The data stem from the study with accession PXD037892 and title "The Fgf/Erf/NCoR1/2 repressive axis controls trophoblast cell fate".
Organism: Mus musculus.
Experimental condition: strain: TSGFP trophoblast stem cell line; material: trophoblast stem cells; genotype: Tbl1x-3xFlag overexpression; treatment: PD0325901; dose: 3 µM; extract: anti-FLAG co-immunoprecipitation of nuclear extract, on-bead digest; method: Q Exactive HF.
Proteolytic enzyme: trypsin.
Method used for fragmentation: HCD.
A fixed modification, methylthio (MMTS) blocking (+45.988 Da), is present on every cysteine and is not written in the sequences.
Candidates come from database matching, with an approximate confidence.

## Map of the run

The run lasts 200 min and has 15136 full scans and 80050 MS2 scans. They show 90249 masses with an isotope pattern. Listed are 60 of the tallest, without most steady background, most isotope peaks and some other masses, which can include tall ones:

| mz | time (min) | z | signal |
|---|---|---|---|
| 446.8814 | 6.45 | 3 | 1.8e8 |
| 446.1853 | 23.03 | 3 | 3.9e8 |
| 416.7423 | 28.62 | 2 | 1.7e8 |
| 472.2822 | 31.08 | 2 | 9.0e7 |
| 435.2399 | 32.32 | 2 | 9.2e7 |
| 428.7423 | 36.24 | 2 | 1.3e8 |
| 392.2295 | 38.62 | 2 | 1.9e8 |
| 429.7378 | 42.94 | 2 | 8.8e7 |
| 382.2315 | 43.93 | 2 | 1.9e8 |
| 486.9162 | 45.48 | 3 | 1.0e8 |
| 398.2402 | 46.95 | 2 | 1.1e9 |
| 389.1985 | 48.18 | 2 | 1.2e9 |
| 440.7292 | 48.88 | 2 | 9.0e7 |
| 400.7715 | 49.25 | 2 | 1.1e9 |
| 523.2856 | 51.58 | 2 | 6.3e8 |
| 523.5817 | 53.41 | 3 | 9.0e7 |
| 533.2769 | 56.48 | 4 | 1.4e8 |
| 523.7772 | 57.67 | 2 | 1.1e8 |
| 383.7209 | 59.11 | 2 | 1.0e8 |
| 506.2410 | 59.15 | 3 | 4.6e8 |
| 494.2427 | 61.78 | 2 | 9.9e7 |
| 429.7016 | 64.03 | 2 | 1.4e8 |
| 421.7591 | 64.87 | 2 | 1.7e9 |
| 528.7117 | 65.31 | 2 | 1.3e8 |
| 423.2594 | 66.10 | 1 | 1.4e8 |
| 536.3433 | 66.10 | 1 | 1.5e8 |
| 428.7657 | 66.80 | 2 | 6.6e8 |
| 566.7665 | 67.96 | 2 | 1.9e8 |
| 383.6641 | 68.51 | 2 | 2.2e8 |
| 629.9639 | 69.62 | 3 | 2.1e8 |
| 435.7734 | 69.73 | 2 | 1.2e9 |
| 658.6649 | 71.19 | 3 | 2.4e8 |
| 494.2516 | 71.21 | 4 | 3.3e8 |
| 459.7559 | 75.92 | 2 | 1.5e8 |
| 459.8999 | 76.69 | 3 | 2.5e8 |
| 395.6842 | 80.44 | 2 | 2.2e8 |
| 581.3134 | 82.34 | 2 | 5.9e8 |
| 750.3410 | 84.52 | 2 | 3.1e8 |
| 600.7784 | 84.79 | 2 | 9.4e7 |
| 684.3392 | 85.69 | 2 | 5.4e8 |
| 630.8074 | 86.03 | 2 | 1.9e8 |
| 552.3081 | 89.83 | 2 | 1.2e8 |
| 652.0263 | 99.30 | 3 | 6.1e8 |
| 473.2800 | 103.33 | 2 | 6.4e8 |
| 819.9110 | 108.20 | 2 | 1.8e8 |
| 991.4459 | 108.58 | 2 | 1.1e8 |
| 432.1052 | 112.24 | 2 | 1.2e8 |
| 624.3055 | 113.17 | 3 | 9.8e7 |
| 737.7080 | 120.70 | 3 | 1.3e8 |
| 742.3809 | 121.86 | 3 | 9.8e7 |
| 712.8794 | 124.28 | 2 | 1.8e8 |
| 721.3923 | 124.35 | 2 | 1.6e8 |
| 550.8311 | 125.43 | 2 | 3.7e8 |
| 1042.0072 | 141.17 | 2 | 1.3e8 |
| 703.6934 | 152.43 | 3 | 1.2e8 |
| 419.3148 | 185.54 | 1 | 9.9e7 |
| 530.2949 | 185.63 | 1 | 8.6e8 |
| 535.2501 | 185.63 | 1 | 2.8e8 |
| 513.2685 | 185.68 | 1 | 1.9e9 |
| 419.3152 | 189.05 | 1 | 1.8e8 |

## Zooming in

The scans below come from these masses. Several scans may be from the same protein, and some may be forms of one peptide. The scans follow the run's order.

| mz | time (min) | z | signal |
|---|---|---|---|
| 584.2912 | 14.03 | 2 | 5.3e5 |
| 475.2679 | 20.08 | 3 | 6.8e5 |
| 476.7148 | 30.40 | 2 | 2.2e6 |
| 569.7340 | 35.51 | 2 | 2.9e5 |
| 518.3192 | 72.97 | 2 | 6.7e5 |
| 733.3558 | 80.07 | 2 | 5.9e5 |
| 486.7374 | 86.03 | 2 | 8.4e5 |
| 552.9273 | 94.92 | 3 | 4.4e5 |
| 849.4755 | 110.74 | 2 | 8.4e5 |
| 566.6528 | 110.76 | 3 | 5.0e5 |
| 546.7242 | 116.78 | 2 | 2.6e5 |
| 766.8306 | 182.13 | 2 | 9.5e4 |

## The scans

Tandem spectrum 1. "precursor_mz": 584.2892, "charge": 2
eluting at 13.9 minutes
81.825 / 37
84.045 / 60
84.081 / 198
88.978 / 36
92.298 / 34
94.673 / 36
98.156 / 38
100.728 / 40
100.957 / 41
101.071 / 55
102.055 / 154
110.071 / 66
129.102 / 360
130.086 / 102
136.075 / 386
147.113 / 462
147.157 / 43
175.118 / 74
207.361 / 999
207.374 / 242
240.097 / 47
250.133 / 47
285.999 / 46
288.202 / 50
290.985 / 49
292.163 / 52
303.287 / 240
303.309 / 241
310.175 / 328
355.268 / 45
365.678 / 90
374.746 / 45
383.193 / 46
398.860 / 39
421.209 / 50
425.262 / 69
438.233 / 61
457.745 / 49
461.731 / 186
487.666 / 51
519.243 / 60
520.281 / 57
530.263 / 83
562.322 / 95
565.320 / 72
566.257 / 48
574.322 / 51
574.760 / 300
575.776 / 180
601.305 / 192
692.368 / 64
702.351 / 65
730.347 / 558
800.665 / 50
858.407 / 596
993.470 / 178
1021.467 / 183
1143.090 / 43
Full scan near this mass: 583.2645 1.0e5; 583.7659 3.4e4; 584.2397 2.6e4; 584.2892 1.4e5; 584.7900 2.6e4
Ranking:
1. RTASNAEQYK (confidence 98%)
Ions assigned: 84.045 imm. E-H2O | 84.081 imm. K-NH3 | 101.071 imm. Q | 102.055 imm. E | 129.102 y1-H2O | 130.086 y1-NH3 | 136.075 imm. Y | 147.113 y1 | 292.163 y2-H2O | 310.175 y2 | 365.678 b7++ | 421.209 y3-NH3 | 438.233 y3 | 530.263 b5 | 575.776 precursor-NH3++ | 601.305 b6 | 702.351 a7 | 730.347 b7 | 858.407 b8 | 993.470 y9-H2O | 1021.467 b9

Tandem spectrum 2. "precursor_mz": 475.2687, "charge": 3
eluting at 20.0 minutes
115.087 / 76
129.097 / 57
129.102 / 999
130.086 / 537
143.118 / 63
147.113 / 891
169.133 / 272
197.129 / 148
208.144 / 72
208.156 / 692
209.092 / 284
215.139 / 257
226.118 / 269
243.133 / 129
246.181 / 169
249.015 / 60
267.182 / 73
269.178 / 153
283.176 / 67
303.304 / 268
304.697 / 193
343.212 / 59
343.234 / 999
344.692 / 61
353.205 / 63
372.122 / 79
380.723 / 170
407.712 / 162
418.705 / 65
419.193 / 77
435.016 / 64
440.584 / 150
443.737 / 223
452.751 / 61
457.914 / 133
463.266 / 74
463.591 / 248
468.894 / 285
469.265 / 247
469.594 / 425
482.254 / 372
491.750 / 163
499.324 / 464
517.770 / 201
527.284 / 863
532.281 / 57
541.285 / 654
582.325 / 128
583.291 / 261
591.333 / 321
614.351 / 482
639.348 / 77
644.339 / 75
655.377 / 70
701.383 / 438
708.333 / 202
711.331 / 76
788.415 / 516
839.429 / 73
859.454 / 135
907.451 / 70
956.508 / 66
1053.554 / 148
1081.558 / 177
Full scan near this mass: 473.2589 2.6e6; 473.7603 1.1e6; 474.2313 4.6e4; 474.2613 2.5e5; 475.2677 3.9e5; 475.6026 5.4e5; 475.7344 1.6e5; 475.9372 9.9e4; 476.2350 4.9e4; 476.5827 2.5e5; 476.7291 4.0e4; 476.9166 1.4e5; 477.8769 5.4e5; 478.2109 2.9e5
Ranking:
1. NKKPPASSN[Deamidated]GVPVK (confidence 99%)
Ions assigned: 129.102 y1-H2O | 130.086 y1-NH3 | 147.113 y1 | 169.133 int VP-CO | 197.129 int VP | 226.118 b2-NH3 | 246.181 y2 | 283.176 b5++ | 343.234 y3 | 353.205 b7-H2O++ | 469.265 precursor-H2O+++ | 469.594 precursor-NH3+++ | 491.750 b10++ | 499.324 y5 | 527.284 y11++ | 532.281 b11-H2O++ | 541.285 b11++ | 582.325 y12-H2O++ | 591.333 y12++ | 614.351 y6 | 639.348 b13++ | 655.377 y13++ | 701.383 y7 | 788.415 y8 | 859.454 y9 | 956.508 y10 | 1053.554 y11 | 1081.558 b11

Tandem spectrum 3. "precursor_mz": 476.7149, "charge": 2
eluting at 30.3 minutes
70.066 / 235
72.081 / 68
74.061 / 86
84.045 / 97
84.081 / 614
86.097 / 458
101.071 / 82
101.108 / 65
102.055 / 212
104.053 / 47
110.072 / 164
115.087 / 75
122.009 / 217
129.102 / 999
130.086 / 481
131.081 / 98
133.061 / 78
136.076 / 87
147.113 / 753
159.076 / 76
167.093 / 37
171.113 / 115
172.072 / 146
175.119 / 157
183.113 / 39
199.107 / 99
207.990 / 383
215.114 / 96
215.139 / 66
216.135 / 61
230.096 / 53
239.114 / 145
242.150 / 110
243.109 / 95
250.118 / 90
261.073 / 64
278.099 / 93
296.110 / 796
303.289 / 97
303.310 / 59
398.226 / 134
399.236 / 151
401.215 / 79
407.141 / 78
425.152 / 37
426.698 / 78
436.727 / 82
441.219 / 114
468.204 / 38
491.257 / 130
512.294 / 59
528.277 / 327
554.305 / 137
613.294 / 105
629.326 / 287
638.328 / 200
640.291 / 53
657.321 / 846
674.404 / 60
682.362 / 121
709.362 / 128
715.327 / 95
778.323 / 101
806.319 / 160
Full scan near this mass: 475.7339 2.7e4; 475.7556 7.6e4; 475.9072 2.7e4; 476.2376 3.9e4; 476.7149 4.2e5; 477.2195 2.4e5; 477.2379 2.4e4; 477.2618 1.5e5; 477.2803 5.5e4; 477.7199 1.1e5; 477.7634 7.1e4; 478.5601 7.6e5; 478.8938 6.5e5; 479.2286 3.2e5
Ranking:
1. RLEEECK (confidence 85%)
2. another sequence or form (confidence 15%)
Ions assigned: 84.045 imm. E-H2O | 84.081 imm. K-NH3 | 86.097 imm. L/I | 101.108 imm. K | 102.055 imm. E | 129.102 y1-H2O | 130.086 y1-NH3 | 147.113 y1 | 278.099 y2-H2O | 296.110 y2 | 399.236 b3 | 407.141 y3-H2O | 425.152 y3 | 468.204 precursor-NH3++ | 528.277 b4 | 629.326 a5 | 640.291 b5-NH3 | 657.321 b5 | 778.323 a6 | 806.319 b6

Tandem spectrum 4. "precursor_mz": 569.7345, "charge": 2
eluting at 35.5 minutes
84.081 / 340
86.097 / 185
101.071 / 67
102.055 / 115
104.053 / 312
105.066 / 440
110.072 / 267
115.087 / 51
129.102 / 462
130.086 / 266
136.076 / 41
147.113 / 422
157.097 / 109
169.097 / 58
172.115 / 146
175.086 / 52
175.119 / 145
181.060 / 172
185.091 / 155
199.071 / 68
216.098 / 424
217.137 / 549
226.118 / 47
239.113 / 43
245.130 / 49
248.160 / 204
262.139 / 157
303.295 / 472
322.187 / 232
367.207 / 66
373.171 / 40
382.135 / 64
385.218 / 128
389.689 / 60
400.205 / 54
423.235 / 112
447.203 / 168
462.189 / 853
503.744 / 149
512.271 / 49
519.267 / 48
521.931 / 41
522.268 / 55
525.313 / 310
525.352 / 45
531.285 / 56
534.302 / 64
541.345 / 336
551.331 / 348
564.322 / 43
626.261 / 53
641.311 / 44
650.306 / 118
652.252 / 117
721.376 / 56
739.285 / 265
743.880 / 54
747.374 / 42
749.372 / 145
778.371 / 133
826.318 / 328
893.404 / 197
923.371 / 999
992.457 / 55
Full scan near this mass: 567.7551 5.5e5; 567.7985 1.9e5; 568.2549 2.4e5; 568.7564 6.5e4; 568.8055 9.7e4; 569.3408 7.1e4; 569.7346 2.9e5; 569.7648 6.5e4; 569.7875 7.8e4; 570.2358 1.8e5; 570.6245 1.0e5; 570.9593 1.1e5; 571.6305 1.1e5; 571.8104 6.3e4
Ranking:
1. SQPSSGSSPCR (confidence 99%)
Ions assigned: 101.071 imm. Q | 175.119 y1 | 199.071 b2-NH3 | 216.098 b2 | 462.189 y9++ | 652.252 y6 | 739.285 y7 | 826.318 y8 | 923.371 y9

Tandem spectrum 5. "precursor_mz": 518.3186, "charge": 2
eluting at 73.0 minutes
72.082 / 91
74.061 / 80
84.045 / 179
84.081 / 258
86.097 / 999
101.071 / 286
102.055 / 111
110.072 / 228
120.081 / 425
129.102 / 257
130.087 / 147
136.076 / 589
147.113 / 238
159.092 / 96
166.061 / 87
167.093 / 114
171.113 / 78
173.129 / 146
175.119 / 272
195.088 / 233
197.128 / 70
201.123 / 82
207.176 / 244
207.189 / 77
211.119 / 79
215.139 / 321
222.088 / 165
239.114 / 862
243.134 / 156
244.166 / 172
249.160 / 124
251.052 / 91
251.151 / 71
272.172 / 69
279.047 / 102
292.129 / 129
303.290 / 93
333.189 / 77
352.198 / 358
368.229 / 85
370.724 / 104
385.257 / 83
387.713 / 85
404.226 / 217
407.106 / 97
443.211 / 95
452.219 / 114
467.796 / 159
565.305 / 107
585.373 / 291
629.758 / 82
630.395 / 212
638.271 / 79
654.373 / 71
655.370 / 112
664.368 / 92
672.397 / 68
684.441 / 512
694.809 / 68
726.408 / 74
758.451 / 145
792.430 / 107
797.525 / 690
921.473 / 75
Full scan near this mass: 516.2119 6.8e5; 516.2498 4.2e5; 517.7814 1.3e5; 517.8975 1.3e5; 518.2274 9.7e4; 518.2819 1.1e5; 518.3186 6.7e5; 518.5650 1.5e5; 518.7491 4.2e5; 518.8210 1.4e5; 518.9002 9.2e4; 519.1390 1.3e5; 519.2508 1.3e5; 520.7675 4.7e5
Ranking:
1. THLVSIPLR (confidence 99%)
Ions assigned: 72.082 imm. V | 74.061 a1 | 86.097 imm. L/I | 110.072 imm. H | 175.119 y1 | 211.119 a2 | 239.114 b2 | 352.198 b3 | 368.229 y3-NH3 | 385.257 y3 | 467.796 y8++ | 585.373 y5 | 684.441 y6 | 797.525 y7
Probably mixed in: LEQVLSSMK [z=2] - 147.113 y1 | 243.134 b2 | 452.219 y4 | 565.305 y5 | 664.368 y6 | 792.430 y7 | 921.473 y8

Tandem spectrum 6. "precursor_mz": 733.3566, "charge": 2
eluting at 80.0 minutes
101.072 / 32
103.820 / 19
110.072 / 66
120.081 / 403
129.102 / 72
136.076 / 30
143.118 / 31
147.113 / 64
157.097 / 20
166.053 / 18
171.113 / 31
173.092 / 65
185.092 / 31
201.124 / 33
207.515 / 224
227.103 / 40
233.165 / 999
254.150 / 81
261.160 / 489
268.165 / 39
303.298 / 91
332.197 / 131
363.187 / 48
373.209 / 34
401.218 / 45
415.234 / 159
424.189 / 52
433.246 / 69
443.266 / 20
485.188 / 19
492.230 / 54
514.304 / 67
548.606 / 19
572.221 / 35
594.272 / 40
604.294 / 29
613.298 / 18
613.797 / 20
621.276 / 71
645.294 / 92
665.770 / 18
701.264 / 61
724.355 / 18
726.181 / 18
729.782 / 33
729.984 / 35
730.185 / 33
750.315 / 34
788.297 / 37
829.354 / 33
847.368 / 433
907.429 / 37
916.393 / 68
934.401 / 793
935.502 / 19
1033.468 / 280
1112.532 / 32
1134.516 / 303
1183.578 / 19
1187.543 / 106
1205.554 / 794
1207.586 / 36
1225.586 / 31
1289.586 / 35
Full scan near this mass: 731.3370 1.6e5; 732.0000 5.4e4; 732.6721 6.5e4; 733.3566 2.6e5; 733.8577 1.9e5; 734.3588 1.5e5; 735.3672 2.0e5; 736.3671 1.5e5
Ranking:
1. FIATVSPEEETDK (confidence 99%)
Ions assigned: 120.081 imm. F | 129.102 y1-H2O | 147.113 y1 | 157.097 int SP-CO | 173.092 int AT | 185.092 int SP | 201.124 int TV | 227.103 int PE | 233.165 a2 | 261.160 b2 | 332.197 b3 | 363.187 y3 | 415.234 b4-H2O | 424.189 y7++ | 433.246 b4 | 485.188 int PEEE | 492.230 y4 | 514.304 b5-H2O | 594.272 y11-H2O++ | 621.276 y5 | 701.264 int PEEETD | 724.355 precursor-H2O++ | 750.315 y6 | 829.354 y7-H2O | 847.368 y7 | 916.393 y8-H2O | 934.401 y8 | 1033.468 y9 | 1134.516 y10 | 1187.543 y11-H2O | 1205.554 y11

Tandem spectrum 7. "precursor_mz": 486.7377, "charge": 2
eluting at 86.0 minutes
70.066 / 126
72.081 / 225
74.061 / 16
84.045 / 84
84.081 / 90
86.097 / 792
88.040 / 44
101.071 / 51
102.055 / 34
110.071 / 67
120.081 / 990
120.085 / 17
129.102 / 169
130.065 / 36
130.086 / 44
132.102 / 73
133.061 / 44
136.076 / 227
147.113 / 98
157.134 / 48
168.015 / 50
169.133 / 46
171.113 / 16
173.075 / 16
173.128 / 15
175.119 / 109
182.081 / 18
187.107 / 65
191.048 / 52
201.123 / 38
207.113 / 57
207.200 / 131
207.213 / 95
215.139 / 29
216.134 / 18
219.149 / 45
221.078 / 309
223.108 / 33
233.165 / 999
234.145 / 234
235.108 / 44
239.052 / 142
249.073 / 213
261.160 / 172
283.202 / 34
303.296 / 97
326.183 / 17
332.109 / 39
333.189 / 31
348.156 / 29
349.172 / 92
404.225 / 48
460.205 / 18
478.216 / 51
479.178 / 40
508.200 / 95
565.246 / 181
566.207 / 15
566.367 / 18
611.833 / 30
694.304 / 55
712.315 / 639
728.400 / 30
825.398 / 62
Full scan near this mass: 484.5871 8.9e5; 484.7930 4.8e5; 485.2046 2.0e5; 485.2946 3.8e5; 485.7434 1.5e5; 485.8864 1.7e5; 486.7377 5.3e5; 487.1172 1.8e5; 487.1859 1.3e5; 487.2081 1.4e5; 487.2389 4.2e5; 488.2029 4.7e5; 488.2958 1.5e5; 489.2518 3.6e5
Ranking:
1. FIFSEDSK (confidence 99%)
Ions assigned: 84.045 imm. E-H2O | 84.081 imm. K-NH3 | 86.097 imm. L/I | 88.040 imm. D | 102.055 imm. E | 120.081 imm. F | 129.102 y1-H2O | 130.086 y1-NH3 | 147.113 y1 | 207.113 int FS-CO | 216.134 y2-H2O | 233.165 a2 | 234.145 y2 | 235.108 int FS | 261.160 b2 | 332.109 int SED | 349.172 y3 | 460.205 y4-H2O | 478.216 y4 | 479.178 int FSED | 565.246 y5 | 694.304 y6-H2O | 712.315 y6 | 825.398 y7

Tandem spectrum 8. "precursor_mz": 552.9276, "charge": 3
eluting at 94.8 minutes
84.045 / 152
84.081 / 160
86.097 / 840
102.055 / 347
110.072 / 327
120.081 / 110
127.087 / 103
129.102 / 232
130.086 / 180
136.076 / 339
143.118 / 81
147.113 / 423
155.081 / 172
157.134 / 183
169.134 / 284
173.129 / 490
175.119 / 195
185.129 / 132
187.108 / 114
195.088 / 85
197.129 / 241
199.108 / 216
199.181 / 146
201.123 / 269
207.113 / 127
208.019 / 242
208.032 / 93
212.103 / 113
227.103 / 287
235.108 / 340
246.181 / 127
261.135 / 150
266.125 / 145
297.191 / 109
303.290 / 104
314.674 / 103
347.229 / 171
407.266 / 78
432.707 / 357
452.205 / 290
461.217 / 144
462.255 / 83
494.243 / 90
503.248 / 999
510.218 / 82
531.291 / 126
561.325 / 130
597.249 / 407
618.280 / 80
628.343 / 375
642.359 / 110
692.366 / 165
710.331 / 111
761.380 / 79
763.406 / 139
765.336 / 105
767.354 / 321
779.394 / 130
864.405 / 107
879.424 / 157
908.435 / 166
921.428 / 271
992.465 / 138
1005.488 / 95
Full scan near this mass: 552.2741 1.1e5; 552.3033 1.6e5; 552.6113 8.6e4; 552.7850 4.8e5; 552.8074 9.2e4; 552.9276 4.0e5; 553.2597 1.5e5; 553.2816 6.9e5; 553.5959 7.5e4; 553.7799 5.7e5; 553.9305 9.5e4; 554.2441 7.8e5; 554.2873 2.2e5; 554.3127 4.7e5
Ranking:
1. HQWPSEEASMDLVK (confidence 99%)
Ions assigned: 84.045 imm. E-H2O | 84.081 imm. K-NH3 | 86.097 imm. L/I | 102.055 imm. E | 110.072 imm. H | 129.102 y1-H2O | 130.086 y1-NH3 | 147.113 y1 | 246.181 y2 | 266.125 b2 | 452.205 b3 | 618.280 b5-H2O | 692.366 y6 | 763.406 y7 | 765.336 b6

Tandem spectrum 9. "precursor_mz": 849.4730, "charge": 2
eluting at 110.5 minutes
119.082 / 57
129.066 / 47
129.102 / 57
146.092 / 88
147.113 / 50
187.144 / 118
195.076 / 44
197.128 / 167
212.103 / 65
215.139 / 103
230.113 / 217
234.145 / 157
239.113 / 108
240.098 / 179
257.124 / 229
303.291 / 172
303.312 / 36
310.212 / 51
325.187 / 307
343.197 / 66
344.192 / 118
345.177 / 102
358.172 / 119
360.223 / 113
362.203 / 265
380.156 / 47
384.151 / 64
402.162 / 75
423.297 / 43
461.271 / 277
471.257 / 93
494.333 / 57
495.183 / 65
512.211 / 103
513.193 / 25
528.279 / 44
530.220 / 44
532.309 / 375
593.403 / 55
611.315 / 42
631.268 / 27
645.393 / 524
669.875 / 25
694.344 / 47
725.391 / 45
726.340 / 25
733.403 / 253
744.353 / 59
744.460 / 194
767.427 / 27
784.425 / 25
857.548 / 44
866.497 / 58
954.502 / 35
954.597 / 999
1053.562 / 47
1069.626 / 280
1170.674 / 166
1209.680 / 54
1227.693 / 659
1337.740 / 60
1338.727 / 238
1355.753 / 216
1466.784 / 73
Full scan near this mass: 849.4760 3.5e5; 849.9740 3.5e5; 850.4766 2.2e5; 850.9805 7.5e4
Ranking:
1. ITQQGTDPLVLAVQSK (confidence 99%)
Ions assigned: 129.102 y1-H2O | 147.113 y1 | 187.144 a2 | 197.128 b2-H2O | 212.103 int TQ-H2O | 215.139 b2 | 230.113 int TQ | 234.145 y2 | 257.124 int QQ | 310.212 int PLV | 325.187 b3-H2O | 343.197 b3 | 344.192 y3-H2O | 345.177 y3-NH3 | 358.172 int TQQ | 362.203 y3 | 402.162 int QGTD | 423.297 int PLVL | 461.271 y4 | 471.257 b4 | 494.333 int PLVLA | 528.279 b5 | 532.309 y5 | 593.403 int PLVLAV | 611.315 b6-H2O | 645.393 y6 | 726.340 b7-H2O | 733.403 y14-H2O++ | 744.353 b7 | 744.460 y7 | 784.425 y15-NH3++ | 857.548 y8 | 954.597 y9 | 1053.562 b10 | 1069.626 y10 | 1170.674 y11 | 1209.680 y12-H2O | 1227.693 y12 | 1337.740 y13-H2O | 1338.727 y13-NH3 | 1355.753 y13 | 1466.784 y14-NH3

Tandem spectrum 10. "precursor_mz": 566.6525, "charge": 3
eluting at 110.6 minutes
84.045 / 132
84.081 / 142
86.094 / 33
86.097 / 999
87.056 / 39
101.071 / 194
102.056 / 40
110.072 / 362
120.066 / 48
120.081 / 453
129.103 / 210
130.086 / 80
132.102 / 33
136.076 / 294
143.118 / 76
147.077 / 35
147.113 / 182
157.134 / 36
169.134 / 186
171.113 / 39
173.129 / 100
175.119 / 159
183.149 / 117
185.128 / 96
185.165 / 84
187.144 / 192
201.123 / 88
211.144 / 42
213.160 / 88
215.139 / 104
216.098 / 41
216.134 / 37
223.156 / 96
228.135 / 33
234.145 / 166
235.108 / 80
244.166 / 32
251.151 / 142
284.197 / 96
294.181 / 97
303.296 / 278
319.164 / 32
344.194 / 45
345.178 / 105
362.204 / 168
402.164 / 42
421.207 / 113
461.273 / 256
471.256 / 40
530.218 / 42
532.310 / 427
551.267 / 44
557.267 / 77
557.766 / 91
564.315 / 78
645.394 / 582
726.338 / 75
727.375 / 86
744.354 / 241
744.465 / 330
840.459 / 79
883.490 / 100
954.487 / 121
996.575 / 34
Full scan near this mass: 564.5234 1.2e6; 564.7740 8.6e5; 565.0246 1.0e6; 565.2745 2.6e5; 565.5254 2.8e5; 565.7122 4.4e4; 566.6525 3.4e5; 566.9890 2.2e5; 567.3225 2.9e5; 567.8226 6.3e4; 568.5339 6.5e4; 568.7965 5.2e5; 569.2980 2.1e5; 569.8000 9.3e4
Same neutral mass as scan 9, at another charge and at about the same time. Shared peaks include that scan's b7, y1, y2, y3, y4, y5, y6 and y7.
Ranking:
1. ITQQGTDPLVLAVQSK (confidence 99%)
Ions assigned: 84.045 imm. Q-NH3 | 84.081 imm. K-NH3 | 86.097 imm. L/I | 101.071 imm. Q | 129.103 y1-H2O | 130.086 y1-NH3 | 143.118 int AV-CO | 147.113 y1 | 157.134 int LA-CO | 171.113 int AV | 183.149 int PL-CO | 185.128 int LA | 185.165 int LV-CO | 187.144 a2 | 211.144 int PL | 213.160 int LV | 215.139 b2 | 216.098 int QS | 216.134 y2-H2O | 228.135 int VQ | 234.145 y2 | 284.197 int VLA | 344.194 y3-H2O | 345.178 y3-NH3 | 362.204 y3 | 402.164 int QGTD | 461.273 y4 | 471.256 b4 | 532.310 y5 | 645.394 y6 | 726.338 b7-H2O | 744.354 b7 | 744.465 y7 | 954.487 b9
Probably mixed in: HLEALYLFK [z=2] - 251.151 b2 | 294.181 y2 | 564.315 b5 | 727.375 b6 | 840.459 b7 | 883.490 y7 | 996.575 y8

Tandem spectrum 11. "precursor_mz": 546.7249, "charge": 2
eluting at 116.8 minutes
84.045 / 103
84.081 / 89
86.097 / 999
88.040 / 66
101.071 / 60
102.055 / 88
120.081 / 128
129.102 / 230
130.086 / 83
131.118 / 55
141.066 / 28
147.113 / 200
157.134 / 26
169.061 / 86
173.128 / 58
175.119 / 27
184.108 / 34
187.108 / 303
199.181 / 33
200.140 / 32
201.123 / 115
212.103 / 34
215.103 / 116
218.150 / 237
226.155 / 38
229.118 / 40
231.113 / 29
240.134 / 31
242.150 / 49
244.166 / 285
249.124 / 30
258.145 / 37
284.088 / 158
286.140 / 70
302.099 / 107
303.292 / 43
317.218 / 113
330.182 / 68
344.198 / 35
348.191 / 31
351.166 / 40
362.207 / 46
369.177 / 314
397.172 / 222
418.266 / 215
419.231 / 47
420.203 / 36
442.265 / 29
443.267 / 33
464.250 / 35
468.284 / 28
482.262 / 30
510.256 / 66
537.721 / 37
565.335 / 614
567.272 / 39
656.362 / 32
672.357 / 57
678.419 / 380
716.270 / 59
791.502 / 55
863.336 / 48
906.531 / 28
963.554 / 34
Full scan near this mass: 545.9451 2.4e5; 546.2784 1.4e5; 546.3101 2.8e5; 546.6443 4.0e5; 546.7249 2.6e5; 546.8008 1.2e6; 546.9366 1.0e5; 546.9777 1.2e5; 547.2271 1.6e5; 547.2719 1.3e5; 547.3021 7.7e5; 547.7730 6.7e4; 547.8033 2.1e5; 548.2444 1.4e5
Ranking:
1. QTFCFMNR (confidence 90%)
Ions assigned: 84.045 imm. Q-NH3 | 101.071 a1 | 120.081 imm. F | 175.119 y1 | 212.103 b2-H2O | 420.203 y3 | 537.721 precursor-H2O++ | 567.272 y4 | 716.270 y5 | 863.336 y6
Probably mixed in: EGDLLFTVAK [z=2] - 147.113 y1 | 218.150 y2 | 302.099 b3 | 317.218 y3 | 418.266 y4 | 565.335 y5 | 678.419 y6 | 791.502 y7 | 906.531 y8 | 963.554 y9

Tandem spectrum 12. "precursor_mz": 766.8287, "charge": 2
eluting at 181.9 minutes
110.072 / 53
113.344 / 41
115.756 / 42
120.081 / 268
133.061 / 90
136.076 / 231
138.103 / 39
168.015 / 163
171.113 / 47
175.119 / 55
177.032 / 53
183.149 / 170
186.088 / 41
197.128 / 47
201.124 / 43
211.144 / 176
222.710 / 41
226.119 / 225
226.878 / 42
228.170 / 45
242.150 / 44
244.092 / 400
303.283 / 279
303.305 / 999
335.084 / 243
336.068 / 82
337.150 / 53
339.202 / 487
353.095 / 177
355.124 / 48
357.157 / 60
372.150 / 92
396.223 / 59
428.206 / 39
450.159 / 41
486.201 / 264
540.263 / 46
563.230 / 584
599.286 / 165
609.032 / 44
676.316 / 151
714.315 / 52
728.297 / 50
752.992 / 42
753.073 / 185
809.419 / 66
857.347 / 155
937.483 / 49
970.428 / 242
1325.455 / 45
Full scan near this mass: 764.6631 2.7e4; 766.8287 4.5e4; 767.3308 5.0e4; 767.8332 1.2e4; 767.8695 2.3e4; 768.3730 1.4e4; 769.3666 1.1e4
Ranking:
1. DQQPQMELPLQGC (confidence 99%)
Ions assigned: 168.015 y1 | 244.092 b2 | 335.084 y3-H2O | 336.068 y3-NH3 | 339.202 int PLQ | 353.095 y3 | 355.124 b3-NH3 | 357.157 int PQM | 372.150 b3 | 396.223 int PLQG | 486.201 int PQME | 563.230 y5 | 599.286 int PQMEL | 676.316 y6 | 728.297 b6 | 857.347 b7 | 970.428 b8

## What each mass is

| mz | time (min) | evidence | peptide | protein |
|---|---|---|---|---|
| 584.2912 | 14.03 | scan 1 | RTASNAEQYK | Afap1 |
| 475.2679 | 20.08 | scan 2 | NKKPPASSN[Deamidated]GVPVK | Afap1 |
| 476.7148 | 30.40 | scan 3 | RLEEECK | Afap1 |
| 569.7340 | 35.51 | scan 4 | SQPSSGSSPCR | Afap1 |
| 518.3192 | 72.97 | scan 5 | THLVSIPLR | Afap1 |
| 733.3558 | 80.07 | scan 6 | FIATVSPEEETDK | LRWD1 |
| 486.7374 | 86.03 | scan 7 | FIFSEDSK | LRWD1 |
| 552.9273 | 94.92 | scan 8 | HQWPSEEASMDLVK | Afap1 |
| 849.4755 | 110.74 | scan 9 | ITQQGTDPLVLAVQSK | Afap1 |
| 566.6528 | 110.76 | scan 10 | ITQQGTDPLVLAVQSK | Afap1 |
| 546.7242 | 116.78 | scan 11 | QTFCFMNR | Afap1 |
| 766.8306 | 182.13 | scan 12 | DQQPQMELPLQGC | Afap1 |

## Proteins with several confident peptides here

- Scans 1, 2, 3, 4, 5, 8, 9, 10, 11 and 12: 9 peptides of Actin filament-associated protein 1 (Afap1, Q80YS6). These scans cover residues 138-151, 188-200, 218-233, 386-394, 469-476, 514-527, 546-555, 618-624 and 705-715 of its 731 residues.
- Scans 6 and 7: 2 peptides of Leucine-rich repeat and WD repeat-containing protein 1 (LRWD1, Q8BUI3). These scans cover residues 152-164 and 489-496 of its 648 residues.